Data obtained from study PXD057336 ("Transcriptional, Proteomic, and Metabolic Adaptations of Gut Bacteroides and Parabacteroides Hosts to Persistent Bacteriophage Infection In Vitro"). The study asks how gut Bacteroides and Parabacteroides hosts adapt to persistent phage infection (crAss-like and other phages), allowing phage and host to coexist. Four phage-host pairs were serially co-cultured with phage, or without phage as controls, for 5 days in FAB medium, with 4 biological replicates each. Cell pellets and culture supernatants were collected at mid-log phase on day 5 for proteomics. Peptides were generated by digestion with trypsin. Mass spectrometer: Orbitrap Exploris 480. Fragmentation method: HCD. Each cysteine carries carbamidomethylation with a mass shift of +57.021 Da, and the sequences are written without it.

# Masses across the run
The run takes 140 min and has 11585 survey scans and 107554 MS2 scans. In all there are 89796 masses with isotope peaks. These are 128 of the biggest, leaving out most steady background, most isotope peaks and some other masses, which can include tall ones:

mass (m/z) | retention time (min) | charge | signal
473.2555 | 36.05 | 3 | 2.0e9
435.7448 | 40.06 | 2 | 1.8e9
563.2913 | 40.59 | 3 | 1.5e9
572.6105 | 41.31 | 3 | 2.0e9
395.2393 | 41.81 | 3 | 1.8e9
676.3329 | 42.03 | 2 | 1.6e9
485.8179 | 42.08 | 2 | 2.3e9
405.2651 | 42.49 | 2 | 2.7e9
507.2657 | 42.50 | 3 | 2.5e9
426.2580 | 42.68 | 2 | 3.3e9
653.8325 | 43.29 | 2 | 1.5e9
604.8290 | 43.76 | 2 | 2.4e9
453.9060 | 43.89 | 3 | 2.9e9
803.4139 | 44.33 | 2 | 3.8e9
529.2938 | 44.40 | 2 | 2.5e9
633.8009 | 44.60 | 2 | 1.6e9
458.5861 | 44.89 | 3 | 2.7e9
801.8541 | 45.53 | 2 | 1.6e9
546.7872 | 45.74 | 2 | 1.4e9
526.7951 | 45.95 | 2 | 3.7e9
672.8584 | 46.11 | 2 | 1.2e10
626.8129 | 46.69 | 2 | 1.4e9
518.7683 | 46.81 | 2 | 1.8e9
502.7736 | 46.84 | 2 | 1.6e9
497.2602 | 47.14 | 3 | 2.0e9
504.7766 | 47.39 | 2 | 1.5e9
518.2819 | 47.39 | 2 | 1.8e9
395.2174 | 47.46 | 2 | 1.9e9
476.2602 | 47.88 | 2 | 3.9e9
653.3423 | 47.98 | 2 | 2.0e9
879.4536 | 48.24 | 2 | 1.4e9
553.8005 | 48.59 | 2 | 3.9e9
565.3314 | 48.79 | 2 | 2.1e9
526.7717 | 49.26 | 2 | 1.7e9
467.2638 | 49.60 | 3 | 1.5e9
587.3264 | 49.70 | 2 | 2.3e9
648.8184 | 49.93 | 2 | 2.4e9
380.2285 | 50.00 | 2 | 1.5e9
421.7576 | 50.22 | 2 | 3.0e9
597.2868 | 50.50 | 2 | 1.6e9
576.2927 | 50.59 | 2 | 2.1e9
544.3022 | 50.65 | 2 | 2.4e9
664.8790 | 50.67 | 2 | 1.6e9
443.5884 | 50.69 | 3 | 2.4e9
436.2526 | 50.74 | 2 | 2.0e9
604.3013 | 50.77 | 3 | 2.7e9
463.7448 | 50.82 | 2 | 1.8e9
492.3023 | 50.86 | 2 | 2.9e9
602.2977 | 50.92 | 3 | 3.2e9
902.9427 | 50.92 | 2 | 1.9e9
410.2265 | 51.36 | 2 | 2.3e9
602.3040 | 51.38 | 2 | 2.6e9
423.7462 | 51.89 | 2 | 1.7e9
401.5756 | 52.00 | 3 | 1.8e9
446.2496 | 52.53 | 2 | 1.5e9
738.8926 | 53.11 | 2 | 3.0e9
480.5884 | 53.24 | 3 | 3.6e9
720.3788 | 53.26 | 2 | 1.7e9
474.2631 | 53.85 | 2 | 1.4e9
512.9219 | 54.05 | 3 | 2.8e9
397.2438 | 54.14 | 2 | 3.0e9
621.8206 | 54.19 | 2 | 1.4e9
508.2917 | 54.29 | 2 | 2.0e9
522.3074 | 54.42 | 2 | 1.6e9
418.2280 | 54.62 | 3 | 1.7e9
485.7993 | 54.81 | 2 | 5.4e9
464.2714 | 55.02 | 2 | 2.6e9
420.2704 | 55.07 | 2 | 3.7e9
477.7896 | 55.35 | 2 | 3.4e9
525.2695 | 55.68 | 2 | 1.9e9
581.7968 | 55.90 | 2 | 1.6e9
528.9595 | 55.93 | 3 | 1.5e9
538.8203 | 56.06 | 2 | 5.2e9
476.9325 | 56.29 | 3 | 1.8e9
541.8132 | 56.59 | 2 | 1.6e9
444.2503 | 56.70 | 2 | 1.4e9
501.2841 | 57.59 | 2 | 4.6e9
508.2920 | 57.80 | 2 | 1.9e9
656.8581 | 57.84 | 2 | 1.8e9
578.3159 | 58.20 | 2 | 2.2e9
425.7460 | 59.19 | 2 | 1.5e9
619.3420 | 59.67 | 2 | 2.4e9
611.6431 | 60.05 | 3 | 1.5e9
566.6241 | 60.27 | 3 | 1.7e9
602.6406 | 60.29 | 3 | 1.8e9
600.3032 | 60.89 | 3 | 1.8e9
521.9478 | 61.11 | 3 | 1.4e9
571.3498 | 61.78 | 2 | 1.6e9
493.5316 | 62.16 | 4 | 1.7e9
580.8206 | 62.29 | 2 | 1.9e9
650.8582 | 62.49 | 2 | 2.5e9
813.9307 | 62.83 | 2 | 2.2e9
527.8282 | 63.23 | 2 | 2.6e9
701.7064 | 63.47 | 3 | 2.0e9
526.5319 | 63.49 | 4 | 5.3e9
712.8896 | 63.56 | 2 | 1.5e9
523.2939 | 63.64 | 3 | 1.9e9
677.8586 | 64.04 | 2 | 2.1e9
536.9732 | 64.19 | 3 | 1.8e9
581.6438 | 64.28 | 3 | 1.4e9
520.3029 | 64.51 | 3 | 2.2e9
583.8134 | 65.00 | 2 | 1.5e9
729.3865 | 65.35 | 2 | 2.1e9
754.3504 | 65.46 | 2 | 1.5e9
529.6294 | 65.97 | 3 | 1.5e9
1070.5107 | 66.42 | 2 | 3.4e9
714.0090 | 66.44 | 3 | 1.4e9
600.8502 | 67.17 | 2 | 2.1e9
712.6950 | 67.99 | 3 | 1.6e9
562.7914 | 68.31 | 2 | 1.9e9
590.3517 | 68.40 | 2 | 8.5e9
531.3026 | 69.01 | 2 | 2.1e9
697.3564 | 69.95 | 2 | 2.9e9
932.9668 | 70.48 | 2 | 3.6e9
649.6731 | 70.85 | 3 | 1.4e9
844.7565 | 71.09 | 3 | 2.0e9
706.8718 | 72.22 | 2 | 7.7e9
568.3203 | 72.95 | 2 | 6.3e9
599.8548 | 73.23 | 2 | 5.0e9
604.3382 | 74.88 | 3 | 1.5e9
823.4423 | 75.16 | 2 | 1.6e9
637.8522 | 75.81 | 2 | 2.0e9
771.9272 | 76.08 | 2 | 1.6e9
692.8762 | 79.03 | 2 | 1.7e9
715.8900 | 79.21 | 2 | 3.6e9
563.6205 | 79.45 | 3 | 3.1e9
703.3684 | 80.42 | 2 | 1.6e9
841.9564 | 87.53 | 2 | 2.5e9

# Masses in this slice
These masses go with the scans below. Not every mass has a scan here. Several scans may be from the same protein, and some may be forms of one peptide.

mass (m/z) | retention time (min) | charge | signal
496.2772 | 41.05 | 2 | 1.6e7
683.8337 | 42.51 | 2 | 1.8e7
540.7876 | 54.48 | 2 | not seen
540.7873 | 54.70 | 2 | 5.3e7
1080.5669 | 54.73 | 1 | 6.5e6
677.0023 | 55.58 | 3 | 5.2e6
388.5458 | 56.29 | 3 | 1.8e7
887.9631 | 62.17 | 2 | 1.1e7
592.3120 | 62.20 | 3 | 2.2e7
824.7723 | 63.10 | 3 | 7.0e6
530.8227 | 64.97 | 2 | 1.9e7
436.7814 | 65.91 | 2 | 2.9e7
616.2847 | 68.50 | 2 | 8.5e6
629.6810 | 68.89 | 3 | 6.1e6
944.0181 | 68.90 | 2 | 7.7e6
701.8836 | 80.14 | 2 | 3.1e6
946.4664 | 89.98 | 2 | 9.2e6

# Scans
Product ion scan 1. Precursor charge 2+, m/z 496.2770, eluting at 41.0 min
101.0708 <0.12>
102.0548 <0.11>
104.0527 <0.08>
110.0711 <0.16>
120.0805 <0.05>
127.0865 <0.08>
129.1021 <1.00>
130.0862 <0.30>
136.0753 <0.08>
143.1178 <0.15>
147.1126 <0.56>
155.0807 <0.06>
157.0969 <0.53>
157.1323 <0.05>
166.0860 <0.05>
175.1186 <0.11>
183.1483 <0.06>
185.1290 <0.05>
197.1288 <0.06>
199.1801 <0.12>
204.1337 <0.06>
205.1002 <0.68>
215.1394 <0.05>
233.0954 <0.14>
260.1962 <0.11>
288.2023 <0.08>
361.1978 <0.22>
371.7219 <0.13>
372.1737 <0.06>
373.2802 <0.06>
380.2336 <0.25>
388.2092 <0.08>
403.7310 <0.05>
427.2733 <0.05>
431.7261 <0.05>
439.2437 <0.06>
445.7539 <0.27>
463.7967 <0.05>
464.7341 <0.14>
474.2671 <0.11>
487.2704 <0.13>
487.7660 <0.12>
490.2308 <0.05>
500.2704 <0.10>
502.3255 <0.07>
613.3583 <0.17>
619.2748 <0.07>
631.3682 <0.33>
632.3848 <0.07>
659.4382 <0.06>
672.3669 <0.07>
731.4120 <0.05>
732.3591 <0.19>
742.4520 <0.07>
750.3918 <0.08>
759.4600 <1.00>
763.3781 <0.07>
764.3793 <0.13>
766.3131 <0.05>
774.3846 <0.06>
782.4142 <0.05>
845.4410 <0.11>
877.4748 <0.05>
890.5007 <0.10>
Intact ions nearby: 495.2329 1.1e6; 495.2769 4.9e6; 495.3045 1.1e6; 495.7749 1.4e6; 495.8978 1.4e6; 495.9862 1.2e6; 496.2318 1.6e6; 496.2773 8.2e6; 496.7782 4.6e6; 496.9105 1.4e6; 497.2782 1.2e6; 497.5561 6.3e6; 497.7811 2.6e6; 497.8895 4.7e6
Best candidate: TMKEELLK
Confidence in the match: 99%
Protein: TlpA family protein disulfide reductase (DWX27_19070, A0AAQ0LK74, Bacteroides intestinalis)
Marked peaks: 147.1126 is y1 +K, 260.1962 is y2 +L, 373.2802 is y3 +L, 502.3255 is y4 +E, 631.3682 is y5 +E, 759.4600 is y6 +K, 380.2336 is y6^2+, 890.5007 is y7 +M, 445.7539 is y7^2+, 233.0954 is b2 +TM, 490.2308 is b4 +KE, 619.2748 is b5 +E, 732.3591 is b6 +L, 845.4410 is b7 +L, 129.1021 is y1-H2O, 130.0862 is y1-NH3, 613.3583 is y5-H2O, 371.7219 is y6-NH3^2+, 205.1002 is a2, 487.2704 is prec-H2O^2+, 487.7660 is prec-NH3^2+, 372.1737 is internal-EEL, 500.2704 is internal-KEEL, 102.0548 is immonium E, 104.0527 is immonium M

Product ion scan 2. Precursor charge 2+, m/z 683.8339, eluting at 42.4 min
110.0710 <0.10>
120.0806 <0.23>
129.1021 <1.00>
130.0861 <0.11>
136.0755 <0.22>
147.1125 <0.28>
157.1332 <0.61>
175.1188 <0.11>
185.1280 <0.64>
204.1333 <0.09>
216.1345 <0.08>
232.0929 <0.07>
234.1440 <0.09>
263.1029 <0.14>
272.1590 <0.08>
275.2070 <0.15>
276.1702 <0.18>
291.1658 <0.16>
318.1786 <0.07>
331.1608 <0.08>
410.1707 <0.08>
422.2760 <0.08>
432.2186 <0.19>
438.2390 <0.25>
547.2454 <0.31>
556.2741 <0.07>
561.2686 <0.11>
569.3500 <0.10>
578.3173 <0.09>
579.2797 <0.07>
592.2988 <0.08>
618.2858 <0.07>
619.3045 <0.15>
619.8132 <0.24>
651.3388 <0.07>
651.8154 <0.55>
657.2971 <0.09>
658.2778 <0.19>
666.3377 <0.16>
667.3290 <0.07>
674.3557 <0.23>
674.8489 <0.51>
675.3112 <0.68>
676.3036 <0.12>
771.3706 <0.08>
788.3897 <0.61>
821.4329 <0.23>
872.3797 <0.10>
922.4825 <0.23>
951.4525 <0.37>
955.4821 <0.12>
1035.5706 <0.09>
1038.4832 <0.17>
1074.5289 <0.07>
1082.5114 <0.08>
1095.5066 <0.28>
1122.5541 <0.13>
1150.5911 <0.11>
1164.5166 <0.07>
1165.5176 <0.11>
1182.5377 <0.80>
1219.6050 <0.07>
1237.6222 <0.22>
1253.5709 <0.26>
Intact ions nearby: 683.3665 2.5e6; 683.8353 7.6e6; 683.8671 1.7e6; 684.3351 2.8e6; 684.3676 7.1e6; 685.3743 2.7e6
Best candidate: IASGSYLQDNNGK
Confidence in the match: 99%
Protein: TlpA family protein disulfide reductase (DWX27_19070, A0AAQ0LK74, Bacteroides intestinalis)
Marked peaks: 147.1125 is y1 +K, 204.1333 is y2 +G, 318.1786 is y3 +N, 432.2186 is y4 +N, 547.2454 is y5 +D, 675.3112 is y6 +Q, 788.3897 is y7 +L, 951.4525 is y8 +Y, 1038.4832 is y9 +S, 1095.5066 is y10 +G, 1182.5377 is y11 +S, 1253.5709 is y12 +A, 185.1280 is b2 +IA, 272.1590 is b3 +S, 579.2797 is b6 +GSY, 129.1021 is y1-H2O, 130.0861 is y1-NH3, 657.2971 is y6-H2O, 658.2778 is y6-NH3, 771.3706 is y7-NH3, 1164.5166 is y11-H2O, 1165.5176 is y11-NH3, 618.2858 is y12-H2O^2+, 561.2686 is b6-H2O, 674.3557 is b7-H2O, 157.1332 is a2, 232.0929 is internal-SGS, 136.0755 is immonium Y

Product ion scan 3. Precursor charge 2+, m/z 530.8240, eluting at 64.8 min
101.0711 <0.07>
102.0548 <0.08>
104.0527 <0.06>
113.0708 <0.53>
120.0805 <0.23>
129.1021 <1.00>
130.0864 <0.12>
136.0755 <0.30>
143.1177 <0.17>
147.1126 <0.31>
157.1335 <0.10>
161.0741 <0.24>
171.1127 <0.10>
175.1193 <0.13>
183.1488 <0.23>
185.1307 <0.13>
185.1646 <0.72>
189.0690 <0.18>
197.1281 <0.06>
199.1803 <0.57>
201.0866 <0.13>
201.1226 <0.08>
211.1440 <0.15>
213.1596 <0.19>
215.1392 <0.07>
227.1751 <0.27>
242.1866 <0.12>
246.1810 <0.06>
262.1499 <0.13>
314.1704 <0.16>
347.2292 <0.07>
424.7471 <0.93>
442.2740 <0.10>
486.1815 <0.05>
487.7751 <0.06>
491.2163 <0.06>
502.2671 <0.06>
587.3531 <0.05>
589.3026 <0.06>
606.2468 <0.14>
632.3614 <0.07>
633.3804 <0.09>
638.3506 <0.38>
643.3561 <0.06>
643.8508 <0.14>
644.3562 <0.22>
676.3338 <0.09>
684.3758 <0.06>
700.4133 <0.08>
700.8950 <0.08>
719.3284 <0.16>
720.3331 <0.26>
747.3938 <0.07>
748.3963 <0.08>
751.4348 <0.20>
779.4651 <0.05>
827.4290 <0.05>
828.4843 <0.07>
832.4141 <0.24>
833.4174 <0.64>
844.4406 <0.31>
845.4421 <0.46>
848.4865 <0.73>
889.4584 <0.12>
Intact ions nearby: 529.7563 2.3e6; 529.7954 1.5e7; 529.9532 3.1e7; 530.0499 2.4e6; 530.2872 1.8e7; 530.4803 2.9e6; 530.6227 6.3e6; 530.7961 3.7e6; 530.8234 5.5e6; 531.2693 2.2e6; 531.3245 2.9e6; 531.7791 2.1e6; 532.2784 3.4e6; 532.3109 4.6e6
Best candidate: VIPLYQSIK
Confidence in the match: 99%
Protein: TlpA family protein disulfide reductase (DWX27_19070, A0AAQ0LK74, Bacteroides intestinalis)
Marked peaks: 147.1126 is y1 +K, 347.2292 is y3 +SI, 638.3506 is y5 +YQ, 751.4348 is y6 +L, 848.4865 is y7 +P, 424.7471 is y7^2+, 213.1596 is b2 +VI, 129.1021 is y1-H2O, 130.0864 is y1-NH3, 242.1866 is y2-H2O, 185.1646 is a2, 502.2671 is internal-PLYQ, 101.0711 is immonium Q, 136.0755 is immonium Y

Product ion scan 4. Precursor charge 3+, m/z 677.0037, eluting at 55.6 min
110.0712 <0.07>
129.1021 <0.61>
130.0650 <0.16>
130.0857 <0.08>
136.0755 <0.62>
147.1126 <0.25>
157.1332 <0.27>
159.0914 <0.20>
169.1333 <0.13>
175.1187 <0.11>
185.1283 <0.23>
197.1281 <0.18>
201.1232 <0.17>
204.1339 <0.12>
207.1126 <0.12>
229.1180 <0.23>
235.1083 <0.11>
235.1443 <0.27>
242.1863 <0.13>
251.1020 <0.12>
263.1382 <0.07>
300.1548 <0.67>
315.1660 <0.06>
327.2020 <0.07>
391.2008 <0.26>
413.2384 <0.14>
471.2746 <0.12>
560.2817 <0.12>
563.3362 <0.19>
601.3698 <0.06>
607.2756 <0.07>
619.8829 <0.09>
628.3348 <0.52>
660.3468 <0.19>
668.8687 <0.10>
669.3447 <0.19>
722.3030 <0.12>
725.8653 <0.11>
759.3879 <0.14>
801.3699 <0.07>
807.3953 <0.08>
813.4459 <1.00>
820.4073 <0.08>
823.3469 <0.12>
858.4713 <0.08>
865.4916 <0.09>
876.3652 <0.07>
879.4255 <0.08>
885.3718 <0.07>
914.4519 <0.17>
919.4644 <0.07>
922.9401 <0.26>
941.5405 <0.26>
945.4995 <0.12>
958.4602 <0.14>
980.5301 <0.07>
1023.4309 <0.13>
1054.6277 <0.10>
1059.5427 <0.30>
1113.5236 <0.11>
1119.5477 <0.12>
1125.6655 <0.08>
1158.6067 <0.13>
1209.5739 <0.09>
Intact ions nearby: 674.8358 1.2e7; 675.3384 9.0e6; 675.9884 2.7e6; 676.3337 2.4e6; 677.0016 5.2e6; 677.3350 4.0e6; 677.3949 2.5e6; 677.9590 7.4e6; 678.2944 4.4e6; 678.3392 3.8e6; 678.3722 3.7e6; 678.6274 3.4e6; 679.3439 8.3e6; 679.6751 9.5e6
Best candidate: IASGSYLQDNN[Deamidated]GKTYQLR
Confidence in the match: 90%
Protein: TlpA family protein disulfide reductase (DWX27_19070, A0AAQ0LK74, Bacteroides intestinalis)
Marked peaks: 175.1187 is y1 +R, 865.4916 is y7, 1209.5739 is y10 +DNN[Deamidated], 725.8653 is y12^2+ +LQ, 807.3953 is y13^2+ +Y, 879.4255 is y15^2+ +GS, 922.9401 is y16^2+ +S, 958.4602 is y17^2+ +A, 185.1283 is b2 +IA, 820.4073 is b8, 157.1332 is a2, 136.0755 is immonium Y

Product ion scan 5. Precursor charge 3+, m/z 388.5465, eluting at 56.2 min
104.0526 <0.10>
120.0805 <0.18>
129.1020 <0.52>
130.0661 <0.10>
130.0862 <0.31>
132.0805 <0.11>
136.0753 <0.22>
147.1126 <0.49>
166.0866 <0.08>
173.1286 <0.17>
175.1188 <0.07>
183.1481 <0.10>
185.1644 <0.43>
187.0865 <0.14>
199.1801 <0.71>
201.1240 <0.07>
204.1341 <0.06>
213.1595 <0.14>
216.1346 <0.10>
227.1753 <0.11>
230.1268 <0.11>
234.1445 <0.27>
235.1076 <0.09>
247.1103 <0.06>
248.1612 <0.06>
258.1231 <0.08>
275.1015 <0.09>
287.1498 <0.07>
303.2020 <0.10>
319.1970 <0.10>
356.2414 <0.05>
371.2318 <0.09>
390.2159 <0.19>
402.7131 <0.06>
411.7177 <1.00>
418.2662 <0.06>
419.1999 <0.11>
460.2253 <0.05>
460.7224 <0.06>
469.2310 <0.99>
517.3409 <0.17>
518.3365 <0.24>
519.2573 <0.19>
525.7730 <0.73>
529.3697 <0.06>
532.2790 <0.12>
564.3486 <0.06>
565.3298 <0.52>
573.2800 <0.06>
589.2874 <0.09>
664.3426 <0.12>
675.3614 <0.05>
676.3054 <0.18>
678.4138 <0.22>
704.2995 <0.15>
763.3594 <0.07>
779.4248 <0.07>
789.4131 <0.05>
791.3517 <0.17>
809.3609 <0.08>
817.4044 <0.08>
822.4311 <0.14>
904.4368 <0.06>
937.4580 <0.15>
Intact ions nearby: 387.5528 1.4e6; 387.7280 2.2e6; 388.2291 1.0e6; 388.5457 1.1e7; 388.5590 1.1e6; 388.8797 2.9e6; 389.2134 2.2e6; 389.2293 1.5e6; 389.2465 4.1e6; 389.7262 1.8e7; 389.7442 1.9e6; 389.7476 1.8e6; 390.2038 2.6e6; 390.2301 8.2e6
Best candidate: LLDFRPGMSK
Confidence in the match: 99%
Protein: TlpA family protein disulfide reductase (DWX27_19070, A0AAQ0LK74, Bacteroides intestinalis)
Marked peaks: 147.1126 is y1 +K, 234.1445 is y2 +S, 519.2573 is y5 +PGM, 675.3614 is y6 +R, 822.4311 is y7 +F, 411.7177 is y7^2+, 937.4580 is y8 +D, 469.2310 is y8^2+, 525.7730 is y9^2+ +L, 227.1753 is b2 +LL, 129.1020 is y1-H2O, 130.0862 is y1-NH3, 216.1346 is y2-H2O, 402.7131 is y7-H2O^2+, 460.2253 is y8-H2O^2+, 460.7224 is y8-NH3^2+, 199.1801 is a2, 419.1999 is internal-DFR, 104.0526 is immonium M, 120.0805 is immonium F

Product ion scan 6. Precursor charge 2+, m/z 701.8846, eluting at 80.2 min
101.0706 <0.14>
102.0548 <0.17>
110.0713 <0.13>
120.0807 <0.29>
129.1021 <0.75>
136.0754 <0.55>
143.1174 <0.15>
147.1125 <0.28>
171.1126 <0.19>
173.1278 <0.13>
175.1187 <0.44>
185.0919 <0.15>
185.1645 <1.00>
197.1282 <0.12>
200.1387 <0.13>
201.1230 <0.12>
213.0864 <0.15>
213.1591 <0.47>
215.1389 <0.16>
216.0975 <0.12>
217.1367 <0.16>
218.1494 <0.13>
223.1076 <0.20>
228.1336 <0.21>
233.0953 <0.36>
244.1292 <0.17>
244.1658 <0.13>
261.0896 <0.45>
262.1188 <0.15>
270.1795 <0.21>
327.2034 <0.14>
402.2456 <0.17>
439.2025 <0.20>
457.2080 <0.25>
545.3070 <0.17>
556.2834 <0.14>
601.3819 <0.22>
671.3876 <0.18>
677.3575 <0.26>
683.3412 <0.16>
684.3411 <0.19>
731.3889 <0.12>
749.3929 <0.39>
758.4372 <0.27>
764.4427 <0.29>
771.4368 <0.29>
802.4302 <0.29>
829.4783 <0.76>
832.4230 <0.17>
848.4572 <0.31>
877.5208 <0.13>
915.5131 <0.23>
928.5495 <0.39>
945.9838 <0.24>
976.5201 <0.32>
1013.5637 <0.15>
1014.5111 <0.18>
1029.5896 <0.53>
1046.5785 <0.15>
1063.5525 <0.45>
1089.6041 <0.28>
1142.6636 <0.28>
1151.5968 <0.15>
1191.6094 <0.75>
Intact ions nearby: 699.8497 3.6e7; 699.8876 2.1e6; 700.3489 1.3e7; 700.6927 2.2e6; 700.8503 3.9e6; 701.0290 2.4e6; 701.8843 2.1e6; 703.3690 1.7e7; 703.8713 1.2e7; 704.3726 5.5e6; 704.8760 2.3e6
Best candidate: EMLTVANAELLAK
Confidence in the match: 99%
Protein: TlpA family protein disulfide reductase (DWX27_19070, A0AAQ0LK74, Bacteroides intestinalis)
Marked peaks: 147.1125 is y1 +K, 218.1494 is y2 +A, 758.4372 is y7, 829.4783 is y8 +A, 928.5495 is y9 +V, 1029.5896 is y10 +T, 1142.6636 is y11 +L, 261.0896 is b2 +EM, 129.1021 is y1-H2O, 200.1387 is y2-H2O, 201.1230 is y2-NH3, 457.2080 is b4-H2O, 556.2834 is b5-H2O, 102.0548 is a1, 233.0953 is a2

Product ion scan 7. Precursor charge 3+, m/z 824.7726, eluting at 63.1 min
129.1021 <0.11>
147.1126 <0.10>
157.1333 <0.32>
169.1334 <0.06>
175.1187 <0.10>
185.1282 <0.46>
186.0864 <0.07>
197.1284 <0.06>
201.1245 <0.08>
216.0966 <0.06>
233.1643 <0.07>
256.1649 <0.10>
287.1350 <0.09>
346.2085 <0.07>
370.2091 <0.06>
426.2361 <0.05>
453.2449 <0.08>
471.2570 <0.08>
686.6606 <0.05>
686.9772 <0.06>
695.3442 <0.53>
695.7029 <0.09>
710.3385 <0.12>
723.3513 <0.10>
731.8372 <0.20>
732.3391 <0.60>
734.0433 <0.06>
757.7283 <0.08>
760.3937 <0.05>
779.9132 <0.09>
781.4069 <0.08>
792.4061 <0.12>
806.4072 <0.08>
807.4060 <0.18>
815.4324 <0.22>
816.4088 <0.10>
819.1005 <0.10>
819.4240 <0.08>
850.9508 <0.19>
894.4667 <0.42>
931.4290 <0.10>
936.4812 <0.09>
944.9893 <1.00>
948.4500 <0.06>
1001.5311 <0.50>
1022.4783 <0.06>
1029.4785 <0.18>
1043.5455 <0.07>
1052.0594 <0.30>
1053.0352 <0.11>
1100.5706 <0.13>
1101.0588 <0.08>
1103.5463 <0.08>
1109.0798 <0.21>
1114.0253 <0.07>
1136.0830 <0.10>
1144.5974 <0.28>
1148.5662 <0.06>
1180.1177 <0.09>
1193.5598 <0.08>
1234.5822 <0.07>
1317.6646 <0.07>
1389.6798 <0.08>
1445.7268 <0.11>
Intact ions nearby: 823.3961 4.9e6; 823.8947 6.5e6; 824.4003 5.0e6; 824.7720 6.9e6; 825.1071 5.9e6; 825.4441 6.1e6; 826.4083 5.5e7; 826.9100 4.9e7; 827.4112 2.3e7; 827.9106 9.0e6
Best candidate: LAANTLTSAAIQTNQITREEAQK
Confidence in the match: 99%
Protein: TlpA family protein disulfide reductase (DWX27_19070, A0AAQ0LK74, Bacteroides intestinalis)
Marked peaks: 147.1126 is y1 +K, 346.2085 is y3 +AQ, 760.3937 is y6 +REE, 1317.6646 is y11, 1445.7268 is y12 +Q, 779.9132 is y13^2+ +I, 815.4324 is y14^2+ +A, 850.9508 is y15^2+ +A, 894.4667 is y16^2+ +S, 944.9893 is y17^2+ +T, 1001.5311 is y18^2+ +L, 1052.0594 is y19^2+ +T, 1109.0798 is y20^2+ +N, 1144.5974 is y21^2+ +A, 1180.1177 is y22^2+ +A, 185.1282 is b2 +LA, 256.1649 is b3 +A, 370.2091 is b4 +N, 471.2570 is b5 +T, 129.1021 is y1-H2O, 936.4812 is y17-NH3^2+, 1043.5455 is y19-NH3^2+, 1100.5706 is y20-NH3^2+, 1136.0830 is y21-NH3^2+, 453.2449 is b5-H2O, 157.1333 is a2, 819.1005 is prec-NH3^3+, 186.0864 is internal-AN, 216.0966 is internal-NT, 287.1350 is internal-ANT

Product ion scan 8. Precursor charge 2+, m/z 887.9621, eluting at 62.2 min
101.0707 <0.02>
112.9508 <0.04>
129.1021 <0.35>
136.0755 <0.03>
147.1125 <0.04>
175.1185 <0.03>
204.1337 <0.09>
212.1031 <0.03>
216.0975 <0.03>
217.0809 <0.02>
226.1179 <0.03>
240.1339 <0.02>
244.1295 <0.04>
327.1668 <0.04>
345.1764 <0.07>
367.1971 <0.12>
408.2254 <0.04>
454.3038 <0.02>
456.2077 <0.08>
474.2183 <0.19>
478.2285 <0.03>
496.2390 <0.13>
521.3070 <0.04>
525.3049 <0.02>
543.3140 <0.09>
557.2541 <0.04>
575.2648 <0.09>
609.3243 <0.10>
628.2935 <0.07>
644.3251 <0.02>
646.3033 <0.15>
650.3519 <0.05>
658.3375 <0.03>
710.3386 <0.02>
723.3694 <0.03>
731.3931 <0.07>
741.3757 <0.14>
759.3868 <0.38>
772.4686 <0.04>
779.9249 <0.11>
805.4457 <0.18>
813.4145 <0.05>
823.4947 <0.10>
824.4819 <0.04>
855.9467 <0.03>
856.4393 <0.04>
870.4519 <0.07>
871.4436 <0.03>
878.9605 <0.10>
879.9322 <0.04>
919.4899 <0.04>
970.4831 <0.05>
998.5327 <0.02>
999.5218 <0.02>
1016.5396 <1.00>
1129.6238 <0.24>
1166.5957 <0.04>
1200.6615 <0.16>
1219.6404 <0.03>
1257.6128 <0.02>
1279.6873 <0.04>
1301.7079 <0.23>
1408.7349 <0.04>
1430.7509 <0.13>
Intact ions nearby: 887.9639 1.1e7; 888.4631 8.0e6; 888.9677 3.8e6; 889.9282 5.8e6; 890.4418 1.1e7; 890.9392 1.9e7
Best candidate: TDKETALPNPVIEYGK
Confidence in the match: 99%
Protein: TlpA family protein disulfide reductase (DWX27_19070, A0AAQ0LK74, Bacteroides intestinalis)
Marked peaks: 147.1125 is y1 +K, 204.1337 is y2 +G, 367.1971 is y3 +Y, 496.2390 is y4 +E, 609.3243 is y5 +I, 805.4457 is y7 +PV, 919.4899 is y8 +N, 1016.5396 is y9 +P, 1129.6238 is y10 +L, 1200.6615 is y11 +A, 1301.7079 is y12 +T, 1430.7509 is y13 +E, 779.9249 is y14^2+ +K, 217.0809 is b2 +TD, 345.1764 is b3 +K, 474.2183 is b4 +E, 575.2648 is b5 +T, 646.3033 is b6 +A, 759.3868 is b7 +L, 856.4393 is b8 +P, 970.4831 is b9 +N, 1166.5957 is b11 +PV, 1279.6873 is b12 +I, 1408.7349 is b13 +E, 129.1021 is y1-H2O, 478.2285 is y4-H2O, 998.5327 is y9-H2O, 999.5218 is y9-NH3, 327.1668 is b3-H2O, 456.2077 is b4-H2O, 557.2541 is b5-H2O, 628.2935 is b6-H2O, 741.3757 is b7-H2O, 731.3931 is a7, 878.9605 is prec-H2O^2+, 212.1031 is internal-PN, 244.1295 is internal-DK, 408.2254 is internal-PNPV, 521.3070 is internal-PNPVI, 650.3519 is internal-PNPVIE, 136.0755 is immonium Y

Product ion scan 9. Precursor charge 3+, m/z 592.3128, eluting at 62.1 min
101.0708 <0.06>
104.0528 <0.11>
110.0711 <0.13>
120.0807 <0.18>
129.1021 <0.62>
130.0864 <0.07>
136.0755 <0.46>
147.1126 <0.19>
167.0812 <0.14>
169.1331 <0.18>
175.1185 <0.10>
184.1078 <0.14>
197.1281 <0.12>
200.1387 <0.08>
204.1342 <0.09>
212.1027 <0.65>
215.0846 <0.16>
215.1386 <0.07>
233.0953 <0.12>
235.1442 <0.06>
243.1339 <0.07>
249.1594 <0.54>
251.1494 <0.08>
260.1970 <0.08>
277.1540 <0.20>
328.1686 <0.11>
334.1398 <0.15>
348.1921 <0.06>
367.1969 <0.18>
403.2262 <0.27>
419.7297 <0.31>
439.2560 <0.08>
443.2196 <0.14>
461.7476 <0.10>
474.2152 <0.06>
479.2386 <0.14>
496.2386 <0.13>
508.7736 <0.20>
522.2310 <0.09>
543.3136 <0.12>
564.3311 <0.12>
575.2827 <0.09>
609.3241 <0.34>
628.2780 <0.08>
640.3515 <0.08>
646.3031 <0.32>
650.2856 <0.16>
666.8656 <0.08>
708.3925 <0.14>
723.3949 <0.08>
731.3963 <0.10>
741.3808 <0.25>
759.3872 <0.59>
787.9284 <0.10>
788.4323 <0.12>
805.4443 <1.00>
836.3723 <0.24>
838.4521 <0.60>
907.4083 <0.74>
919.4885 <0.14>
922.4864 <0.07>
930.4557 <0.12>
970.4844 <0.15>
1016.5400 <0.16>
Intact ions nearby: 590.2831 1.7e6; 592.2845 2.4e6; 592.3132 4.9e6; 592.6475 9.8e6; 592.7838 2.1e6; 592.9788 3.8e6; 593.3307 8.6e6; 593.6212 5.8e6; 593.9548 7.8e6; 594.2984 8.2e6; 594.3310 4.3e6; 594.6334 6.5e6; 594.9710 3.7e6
Same neutral mass as scan 8, in a different charge state and at about the same time. Recurring here: scan 8's y1, y2, y3, y4, y5, y7, y8 and y9.
Best candidate: TDKETALPNPVIEYGK
Confidence in the match: 99%
Protein: TlpA family protein disulfide reductase (DWX27_19070, A0AAQ0LK74, Bacteroides intestinalis)
Marked peaks: 147.1126 is y1 +K, 204.1342 is y2 +G, 367.1969 is y3 +Y, 496.2386 is y4 +E, 609.3241 is y5 +I, 708.3925 is y6 +V, 805.4443 is y7 +P, 403.2262 is y7^2+, 919.4885 is y8 +N, 1016.5400 is y9 +P, 508.7736 is y9^2+, 474.2152 is b4, 646.3031 is b6 +TA, 759.3872 is b7 +L, 970.4844 is b9 +PN, 640.3515 is b12^2+ +PVI, 129.1021 is y1-H2O, 130.0864 is y1-NH3, 741.3808 is b7-H2O, 731.3963 is a7, 439.2560 is internal-PVIE, 136.0755 is immonium Y
Apparently also in the isolation window: YIAWQSMER/2 at m/z 592.28, with 175.1185 is y1, 277.1540 is b2, 348.1921 is b3, 522.2310 is y4, 836.3723 is y6, 907.4083 is y7

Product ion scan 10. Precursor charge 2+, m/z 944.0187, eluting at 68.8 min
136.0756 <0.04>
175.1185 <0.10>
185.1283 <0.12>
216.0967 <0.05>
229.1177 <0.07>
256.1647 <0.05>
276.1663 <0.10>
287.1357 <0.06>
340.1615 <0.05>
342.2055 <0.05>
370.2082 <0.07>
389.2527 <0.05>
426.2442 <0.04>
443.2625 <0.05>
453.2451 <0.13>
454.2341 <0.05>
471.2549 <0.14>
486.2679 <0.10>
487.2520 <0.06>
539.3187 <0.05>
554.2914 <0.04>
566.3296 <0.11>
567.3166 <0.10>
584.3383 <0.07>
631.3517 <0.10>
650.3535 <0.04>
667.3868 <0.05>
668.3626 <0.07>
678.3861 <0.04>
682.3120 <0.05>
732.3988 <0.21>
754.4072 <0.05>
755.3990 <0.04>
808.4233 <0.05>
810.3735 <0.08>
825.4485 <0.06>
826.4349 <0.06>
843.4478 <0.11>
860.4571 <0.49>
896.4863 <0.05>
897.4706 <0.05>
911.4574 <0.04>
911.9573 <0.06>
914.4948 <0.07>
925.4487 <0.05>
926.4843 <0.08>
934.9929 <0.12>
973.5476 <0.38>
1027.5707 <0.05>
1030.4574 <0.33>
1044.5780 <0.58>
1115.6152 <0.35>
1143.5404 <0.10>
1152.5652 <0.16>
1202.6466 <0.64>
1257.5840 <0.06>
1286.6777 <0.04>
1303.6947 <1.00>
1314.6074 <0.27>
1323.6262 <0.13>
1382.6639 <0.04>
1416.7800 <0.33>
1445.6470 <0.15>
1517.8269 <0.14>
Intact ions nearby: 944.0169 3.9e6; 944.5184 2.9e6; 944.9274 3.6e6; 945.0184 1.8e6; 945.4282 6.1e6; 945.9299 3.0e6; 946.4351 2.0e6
Compared with scan 7, the neutral mass is about 585.27 Da lighter. Recurring here: that scan's b2, b3, b4 and b5. Moved by the same mass: scan 7's y6 to 175.1185 (y1 here), y11 to 732.3988 (y6 here), y12 to 860.4571 (y7 here).
Best candidate: LAANTLTSAAIQTNQITR
Confidence in the match: 99%
Protein: TlpA family protein disulfide reductase (DWX27_19070, A0AAQ0LK74, Bacteroides intestinalis)
Marked peaks: 175.1185 is y1 +R, 276.1663 is y2 +T, 389.2527 is y3 +I, 631.3517 is y5 +NQ, 732.3988 is y6 +T, 860.4571 is y7 +Q, 973.5476 is y8 +I, 1044.5780 is y9 +A, 1115.6152 is y10 +A, 1202.6466 is y11 +S, 1303.6947 is y12 +T, 1416.7800 is y13 +L, 1517.8269 is y14 +T, 185.1283 is b2 +LA, 256.1647 is b3 +A, 370.2082 is b4 +N, 471.2549 is b5 +T, 584.3383 is b6 +L, 843.4478 is b9 +TSA, 914.4948 is b10 +A, 1027.5707 is b11 +I, 1286.6777 is y12-NH3, 453.2451 is b5-H2O, 454.2341 is b5-NH3, 566.3296 is b6-H2O, 567.3166 is b6-NH3, 668.3626 is b7-NH3, 754.4072 is b8-H2O, 755.3990 is b8-NH3, 825.4485 is b9-H2O, 826.4349 is b9-NH3, 896.4863 is b10-H2O, 897.4706 is b10-NH3, 443.2625 is a5, 216.0967 is internal-NT, 287.1357 is internal-ANT
Apparently also in the isolation window: GEGSLMGNIGYQTNYER/2 at m/z 944.93, with 682.3120 is y5, 810.3735 is y6, 1030.4574 is y8, 1143.5404 is y9, 1257.5840 is y10, 1314.6074 is y11, 1445.6470 is y12

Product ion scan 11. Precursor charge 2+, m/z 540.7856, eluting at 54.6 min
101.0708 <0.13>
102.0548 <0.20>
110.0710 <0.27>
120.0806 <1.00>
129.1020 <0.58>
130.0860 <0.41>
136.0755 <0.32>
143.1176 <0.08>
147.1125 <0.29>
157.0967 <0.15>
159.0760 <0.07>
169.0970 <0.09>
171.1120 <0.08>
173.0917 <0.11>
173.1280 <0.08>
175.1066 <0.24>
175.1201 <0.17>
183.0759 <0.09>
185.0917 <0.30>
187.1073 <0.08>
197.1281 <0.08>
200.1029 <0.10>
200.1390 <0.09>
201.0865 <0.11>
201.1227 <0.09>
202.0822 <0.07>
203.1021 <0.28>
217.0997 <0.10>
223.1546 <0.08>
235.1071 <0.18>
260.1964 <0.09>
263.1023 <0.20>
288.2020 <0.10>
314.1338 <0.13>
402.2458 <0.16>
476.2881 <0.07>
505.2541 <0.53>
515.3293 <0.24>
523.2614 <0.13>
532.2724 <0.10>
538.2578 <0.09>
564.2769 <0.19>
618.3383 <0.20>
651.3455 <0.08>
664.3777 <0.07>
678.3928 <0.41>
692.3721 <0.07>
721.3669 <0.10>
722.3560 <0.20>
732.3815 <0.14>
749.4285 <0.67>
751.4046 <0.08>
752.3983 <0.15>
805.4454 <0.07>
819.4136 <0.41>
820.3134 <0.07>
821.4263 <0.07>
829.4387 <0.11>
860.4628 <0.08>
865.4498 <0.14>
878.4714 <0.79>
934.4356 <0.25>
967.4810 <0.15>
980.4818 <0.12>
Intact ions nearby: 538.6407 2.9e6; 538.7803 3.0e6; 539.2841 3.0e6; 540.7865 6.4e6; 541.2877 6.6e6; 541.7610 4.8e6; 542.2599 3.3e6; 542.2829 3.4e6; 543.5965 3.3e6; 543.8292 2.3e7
Best candidate: TTEAYINLR
Confidence in the match: 99%
Protein: TlpA family protein disulfide reductase (DWX27_19070, A0AAQ0LK74, Bacteroides intestinalis)
Marked peaks: 175.1201 is y1 +R, 288.2020 is y2 +L, 402.2458 is y3 +N, 515.3293 is y4 +I, 678.3928 is y5 +Y, 749.4285 is y6 +A, 878.4714 is y7 +E, 203.1021 is b2 +TT, 860.4628 is y7-H2O, 185.0917 is b2-H2O, 314.1338 is b3-H2O, 175.1066 is a2, 532.2724 is prec-NH3^2+, 102.0548 is immonium E, 136.0755 is immonium Y
Apparently also in the isolation window: FDSNIGCIR/2 at m/z 541.26, with 263.1023 is b2, 505.2541 is y4, 618.3383 is y5, 732.3815 is y6, 819.4136 is y7, 934.4356 is y8

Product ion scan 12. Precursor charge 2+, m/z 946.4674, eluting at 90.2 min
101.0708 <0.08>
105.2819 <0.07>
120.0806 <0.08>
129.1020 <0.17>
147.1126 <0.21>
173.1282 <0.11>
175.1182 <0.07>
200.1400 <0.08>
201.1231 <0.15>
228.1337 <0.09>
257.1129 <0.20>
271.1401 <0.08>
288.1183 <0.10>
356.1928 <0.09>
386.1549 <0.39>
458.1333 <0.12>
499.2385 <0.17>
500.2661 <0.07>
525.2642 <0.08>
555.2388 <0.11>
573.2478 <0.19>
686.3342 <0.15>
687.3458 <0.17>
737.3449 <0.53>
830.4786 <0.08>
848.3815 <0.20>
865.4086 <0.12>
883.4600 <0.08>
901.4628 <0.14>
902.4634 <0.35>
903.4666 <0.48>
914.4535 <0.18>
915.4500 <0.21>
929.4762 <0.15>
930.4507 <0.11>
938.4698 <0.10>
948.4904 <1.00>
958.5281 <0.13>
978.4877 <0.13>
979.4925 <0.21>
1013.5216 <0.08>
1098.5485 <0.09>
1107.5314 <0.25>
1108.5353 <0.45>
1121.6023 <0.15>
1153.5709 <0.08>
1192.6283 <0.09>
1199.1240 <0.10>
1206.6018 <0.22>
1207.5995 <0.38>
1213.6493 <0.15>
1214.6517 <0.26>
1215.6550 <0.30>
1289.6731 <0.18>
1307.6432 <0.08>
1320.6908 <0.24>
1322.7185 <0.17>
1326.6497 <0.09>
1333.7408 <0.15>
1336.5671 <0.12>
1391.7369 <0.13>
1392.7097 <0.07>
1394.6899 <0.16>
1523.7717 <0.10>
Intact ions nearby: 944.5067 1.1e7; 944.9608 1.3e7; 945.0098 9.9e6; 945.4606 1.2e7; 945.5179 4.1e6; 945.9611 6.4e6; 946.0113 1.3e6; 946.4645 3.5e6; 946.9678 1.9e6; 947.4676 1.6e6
Best candidate: GDISEALVEIQPDGSFSK
Confidence in the match: 90%
Protein: TlpA family protein disulfide reductase (DWX27_19070, A0AAQ0LK74, Bacteroides intestinalis)
Marked peaks: 147.1126 is y1 +K, 525.2642 is y5, 737.3449 is y7 +PD, 865.4086 is y8 +Q, 978.4877 is y9 +I, 1107.5314 is y10 +E, 1206.6018 is y11 +V, 573.2478 is b6, 686.3342 is b7 +L, 914.4535 is b9 +VE, 129.1020 is y1-H2O, 848.3815 is y8-NH3, 687.3458 is y13-NH3^2+, 555.2388 is b6-H2O, 288.1183 is internal-SEA, 101.0708 is immonium Q, 120.0806 is immonium F, 915.4500 is b9 isotope

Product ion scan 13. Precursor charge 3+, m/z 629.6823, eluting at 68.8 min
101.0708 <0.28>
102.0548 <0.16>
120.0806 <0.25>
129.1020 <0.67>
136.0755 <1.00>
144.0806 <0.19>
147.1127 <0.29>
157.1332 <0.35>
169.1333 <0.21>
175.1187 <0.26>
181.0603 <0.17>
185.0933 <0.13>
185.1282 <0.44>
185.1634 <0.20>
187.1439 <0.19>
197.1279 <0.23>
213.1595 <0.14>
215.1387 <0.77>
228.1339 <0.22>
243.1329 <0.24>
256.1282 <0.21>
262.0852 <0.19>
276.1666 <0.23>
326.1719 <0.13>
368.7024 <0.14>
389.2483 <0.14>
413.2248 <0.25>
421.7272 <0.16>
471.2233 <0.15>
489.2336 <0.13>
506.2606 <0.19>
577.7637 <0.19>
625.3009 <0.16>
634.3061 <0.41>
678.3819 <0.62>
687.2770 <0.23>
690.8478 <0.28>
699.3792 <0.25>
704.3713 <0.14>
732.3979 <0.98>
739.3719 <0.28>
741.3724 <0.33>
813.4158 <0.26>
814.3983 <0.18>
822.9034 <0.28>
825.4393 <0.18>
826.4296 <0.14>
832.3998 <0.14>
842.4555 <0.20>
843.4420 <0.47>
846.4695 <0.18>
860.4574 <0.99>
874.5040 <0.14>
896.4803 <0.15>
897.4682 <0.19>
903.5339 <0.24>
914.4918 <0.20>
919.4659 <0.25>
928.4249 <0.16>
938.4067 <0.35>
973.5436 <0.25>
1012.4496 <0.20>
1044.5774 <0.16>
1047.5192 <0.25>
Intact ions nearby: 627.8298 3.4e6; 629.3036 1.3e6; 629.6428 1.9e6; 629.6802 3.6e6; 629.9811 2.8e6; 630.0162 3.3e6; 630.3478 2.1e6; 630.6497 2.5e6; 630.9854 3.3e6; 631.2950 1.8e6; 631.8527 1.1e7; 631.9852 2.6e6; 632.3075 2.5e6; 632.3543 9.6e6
The same neutral mass as scan 10, in a different charge state and at about the same time. Shared peaks include scan 10's b10, y1, y2, y3, y6, y7, y8 and y9.
Best candidate: LAANTLTSAAIQTNQITR
Confidence in the match: 90%
Protein: TlpA family protein disulfide reductase (DWX27_19070, A0AAQ0LK74, Bacteroides intestinalis)
Marked peaks: 175.1187 is y1 +R, 276.1666 is y2 +T, 389.2483 is y3 +I, 732.3979 is y6 +TNQ, 860.4574 is y7 +Q, 973.5436 is y8 +I, 1044.5774 is y9 +A, 185.1282 is b2 +LA, 914.4918 is b10, 421.7272 is y7-H2O^2+, 825.4393 is b9-H2O, 826.4296 is b9-NH3, 896.4803 is b10-H2O, 897.4682 is b10-NH3, 157.1332 is a2, 101.0708 is immonium Q

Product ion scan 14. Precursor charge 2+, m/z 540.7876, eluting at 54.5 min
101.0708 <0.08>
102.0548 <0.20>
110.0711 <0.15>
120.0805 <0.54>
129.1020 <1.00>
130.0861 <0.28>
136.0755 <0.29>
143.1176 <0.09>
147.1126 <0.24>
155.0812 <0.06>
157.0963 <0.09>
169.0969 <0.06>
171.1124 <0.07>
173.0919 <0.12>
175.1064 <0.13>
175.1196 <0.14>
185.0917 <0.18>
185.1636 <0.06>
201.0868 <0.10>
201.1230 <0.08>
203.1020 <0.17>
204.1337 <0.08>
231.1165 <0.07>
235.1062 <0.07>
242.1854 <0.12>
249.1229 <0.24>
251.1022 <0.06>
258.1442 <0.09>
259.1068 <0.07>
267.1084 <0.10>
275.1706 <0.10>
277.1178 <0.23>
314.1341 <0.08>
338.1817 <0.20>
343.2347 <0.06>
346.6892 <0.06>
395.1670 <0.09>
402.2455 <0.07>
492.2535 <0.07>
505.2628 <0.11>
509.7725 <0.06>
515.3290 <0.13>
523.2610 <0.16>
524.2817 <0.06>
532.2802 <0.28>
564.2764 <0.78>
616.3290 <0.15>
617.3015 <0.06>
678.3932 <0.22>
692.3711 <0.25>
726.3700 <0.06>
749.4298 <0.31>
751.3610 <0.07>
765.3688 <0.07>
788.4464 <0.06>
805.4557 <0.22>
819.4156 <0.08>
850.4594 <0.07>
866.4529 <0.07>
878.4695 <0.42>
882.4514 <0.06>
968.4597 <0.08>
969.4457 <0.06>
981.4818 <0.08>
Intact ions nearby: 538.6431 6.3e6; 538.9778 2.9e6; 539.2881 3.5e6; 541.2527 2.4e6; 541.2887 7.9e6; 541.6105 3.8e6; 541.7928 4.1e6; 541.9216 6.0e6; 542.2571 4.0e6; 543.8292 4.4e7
Same precursor as scan 11 and at about the same time. Shared peaks include scan 11's b2, y1, y3, y4, y5, y6 and y7.
Best candidate: TTEAYINLR
Confidence in the match: 99%
Protein: TlpA family protein disulfide reductase (DWX27_19070, A0AAQ0LK74, Bacteroides intestinalis)
Marked peaks: 175.1196 is y1 +R, 402.2455 is y3 +NL, 515.3290 is y4 +I, 678.3932 is y5 +Y, 749.4298 is y6 +A, 878.4695 is y7 +E, 203.1020 is b2 +TT, 185.0917 is b2-H2O, 314.1341 is b3-H2O, 175.1064 is a2, 102.0548 is immonium E, 136.0755 is immonium Y

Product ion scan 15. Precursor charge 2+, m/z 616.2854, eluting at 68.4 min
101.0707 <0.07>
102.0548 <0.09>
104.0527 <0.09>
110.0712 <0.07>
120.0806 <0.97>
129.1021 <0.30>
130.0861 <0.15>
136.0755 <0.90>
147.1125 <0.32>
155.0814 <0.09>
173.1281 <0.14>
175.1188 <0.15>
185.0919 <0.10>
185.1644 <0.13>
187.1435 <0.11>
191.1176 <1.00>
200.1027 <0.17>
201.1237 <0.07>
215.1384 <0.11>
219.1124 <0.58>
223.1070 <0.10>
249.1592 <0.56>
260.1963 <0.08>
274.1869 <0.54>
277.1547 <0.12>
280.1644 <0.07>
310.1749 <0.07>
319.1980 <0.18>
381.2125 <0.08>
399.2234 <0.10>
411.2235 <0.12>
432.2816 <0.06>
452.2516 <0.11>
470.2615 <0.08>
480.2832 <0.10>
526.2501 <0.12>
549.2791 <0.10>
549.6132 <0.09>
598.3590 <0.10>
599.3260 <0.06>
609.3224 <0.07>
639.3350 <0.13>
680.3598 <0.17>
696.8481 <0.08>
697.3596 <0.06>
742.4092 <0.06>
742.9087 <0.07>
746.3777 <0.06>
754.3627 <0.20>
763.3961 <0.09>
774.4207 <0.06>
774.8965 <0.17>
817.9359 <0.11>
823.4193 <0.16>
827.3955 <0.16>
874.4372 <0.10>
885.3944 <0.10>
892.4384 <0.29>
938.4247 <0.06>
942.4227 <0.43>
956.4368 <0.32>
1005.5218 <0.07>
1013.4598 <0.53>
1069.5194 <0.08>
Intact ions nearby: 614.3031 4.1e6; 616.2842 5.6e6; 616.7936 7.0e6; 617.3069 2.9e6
Best candidate: AFAGMDIDTYK
Confidence in the match: 99%
Protein: TlpA family protein disulfide reductase (DWX27_19070, A0AAQ0LK74, Bacteroides intestinalis)
Marked peaks: 147.1125 is y1 +K, 310.1749 is y2 +Y, 411.2235 is y3 +T, 526.2501 is y4 +D, 639.3350 is y5 +I, 754.3627 is y6 +D, 885.3944 is y7 +M, 942.4227 is y8 +G, 1013.4598 is y9 +A, 219.1124 is b2 +AF, 129.1021 is y1-H2O, 130.0861 is y1-NH3, 191.1176 is a2, 104.0527 is immonium M, 120.0806 is immonium F, 136.0755 is immonium Y
Apparently also in the isolation window: YLEM[Oxidation]AEGYIK/2 at m/z 616.79, with 260.1963 is y2, 277.1547 is b2, 480.2832 is y4, 609.3224 is y5, 680.3598 is y6, 827.3955 is y7, 956.4368 is y8, 1069.5194 is y9

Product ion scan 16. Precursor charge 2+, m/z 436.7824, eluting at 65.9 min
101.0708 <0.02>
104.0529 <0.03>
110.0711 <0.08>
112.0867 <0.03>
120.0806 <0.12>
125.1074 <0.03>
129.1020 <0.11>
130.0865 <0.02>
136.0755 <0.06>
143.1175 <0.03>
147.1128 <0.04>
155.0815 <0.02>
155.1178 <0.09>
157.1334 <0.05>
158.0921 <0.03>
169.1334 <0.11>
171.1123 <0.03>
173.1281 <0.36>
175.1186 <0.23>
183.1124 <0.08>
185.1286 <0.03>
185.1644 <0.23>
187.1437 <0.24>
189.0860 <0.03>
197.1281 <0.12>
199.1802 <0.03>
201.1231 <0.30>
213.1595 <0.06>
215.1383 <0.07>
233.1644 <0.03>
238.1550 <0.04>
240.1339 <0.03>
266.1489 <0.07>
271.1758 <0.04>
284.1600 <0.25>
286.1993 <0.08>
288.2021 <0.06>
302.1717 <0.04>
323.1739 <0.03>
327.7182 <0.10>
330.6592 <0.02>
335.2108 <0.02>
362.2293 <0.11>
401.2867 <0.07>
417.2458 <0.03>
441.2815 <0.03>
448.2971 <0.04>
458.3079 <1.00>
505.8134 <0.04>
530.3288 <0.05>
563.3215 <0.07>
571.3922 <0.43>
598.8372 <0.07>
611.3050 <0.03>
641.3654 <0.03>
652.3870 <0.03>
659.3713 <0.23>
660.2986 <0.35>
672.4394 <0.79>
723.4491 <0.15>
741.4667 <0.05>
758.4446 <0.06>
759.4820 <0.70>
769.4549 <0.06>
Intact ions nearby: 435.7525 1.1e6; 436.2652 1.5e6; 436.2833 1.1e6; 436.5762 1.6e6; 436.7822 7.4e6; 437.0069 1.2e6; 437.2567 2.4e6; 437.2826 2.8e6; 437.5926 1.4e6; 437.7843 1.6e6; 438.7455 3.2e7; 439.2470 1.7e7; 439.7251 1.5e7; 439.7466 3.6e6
Best candidate: LSTIGLLR
Confidence in the match: 99%
Protein: TlpA family protein disulfide reductase (DWX27_19070, A0AAQ0LK74, Bacteroides intestinalis)
Marked peaks: 175.1186 is y1 +R, 288.2021 is y2 +L, 401.2867 is y3 +L, 458.3079 is y4 +G, 571.3922 is y5 +I, 286.1993 is y5^2+, 672.4394 is y6 +T, 201.1231 is b2 +LS, 302.1717 is b3 +T, 158.0921 is y1-NH3, 271.1758 is y2-NH3, 441.2815 is y4-NH3, 327.7182 is y6-H2O^2+, 741.4667 is y7-H2O, 183.1124 is b2-H2O, 284.1600 is b3-H2O, 173.1281 is a2, 143.1175 is internal-IG-CO, 171.1123 is internal-IG, 187.1437 is internal-TI-CO, 189.0860 is internal-ST, 197.1281 is internal-TI-H2O, 215.1383 is internal-TI, 112.0867 is immonium R-NH3

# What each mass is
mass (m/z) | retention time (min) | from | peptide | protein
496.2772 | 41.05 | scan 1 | TMKEELLK | TlpA family protein disulfide reductase (A0AAQ0LK74)
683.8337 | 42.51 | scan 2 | IASGSYLQDNNGK | TlpA family protein disulfide reductase (A0AAQ0LK74)
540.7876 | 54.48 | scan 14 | TTEAYINLR | TlpA family protein disulfide reductase (A0AAQ0LK74)
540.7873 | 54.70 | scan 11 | TTEAYINLR | TlpA family protein disulfide reductase (A0AAQ0LK74)
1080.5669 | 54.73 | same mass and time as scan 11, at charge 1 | TTEAYINLR | TlpA family protein disulfide reductase (A0AAQ0LK74)
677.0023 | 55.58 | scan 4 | IASGSYLQDNN[Deamidated]GKTYQLR | TlpA family protein disulfide reductase (A0AAQ0LK74)
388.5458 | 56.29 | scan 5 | LLDFRPGMSK | TlpA family protein disulfide reductase (A0AAQ0LK74)
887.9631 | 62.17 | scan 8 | TDKETALPNPVIEYGK | TlpA family protein disulfide reductase (A0AAQ0LK74)
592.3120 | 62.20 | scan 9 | TDKETALPNPVIEYGK | TlpA family protein disulfide reductase (A0AAQ0LK74)
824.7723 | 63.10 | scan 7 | LAANTLTSAAIQTNQITREEAQK | TlpA family protein disulfide reductase (A0AAQ0LK74)
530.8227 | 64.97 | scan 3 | VIPLYQSIK | TlpA family protein disulfide reductase (A0AAQ0LK74)
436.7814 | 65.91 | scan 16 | LSTIGLLR | TlpA family protein disulfide reductase (A0AAQ0LK74)
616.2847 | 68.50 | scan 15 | AFAGMDIDTYK | TlpA family protein disulfide reductase (A0AAQ0LK74)
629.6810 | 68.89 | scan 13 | LAANTLTSAAIQTNQITR | TlpA family protein disulfide reductase (A0AAQ0LK74)
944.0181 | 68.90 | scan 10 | LAANTLTSAAIQTNQITR | TlpA family protein disulfide reductase (A0AAQ0LK74)
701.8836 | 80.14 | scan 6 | EMLTVANAELLAK | TlpA family protein disulfide reductase (A0AAQ0LK74)
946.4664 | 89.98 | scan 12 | GDISEALVEIQPDGSFSK | TlpA family protein disulfide reductase (A0AAQ0LK74)

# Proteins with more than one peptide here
- Scans 1, 2, 3, 4, 5, 6, 7, 8, 9, 10, 11, 12, 13, 14, 15 and 16: 13 peptides of TlpA family protein disulfide reductase (DWX27_19070, A0AAQ0LK74, Bacteroides intestinalis). These scans cover residues 67-84, 157-172, 179-188, 200-217, 246-254, 306-316, 349-379, 443-451, 473-485 and 622-629 of its 633 residues.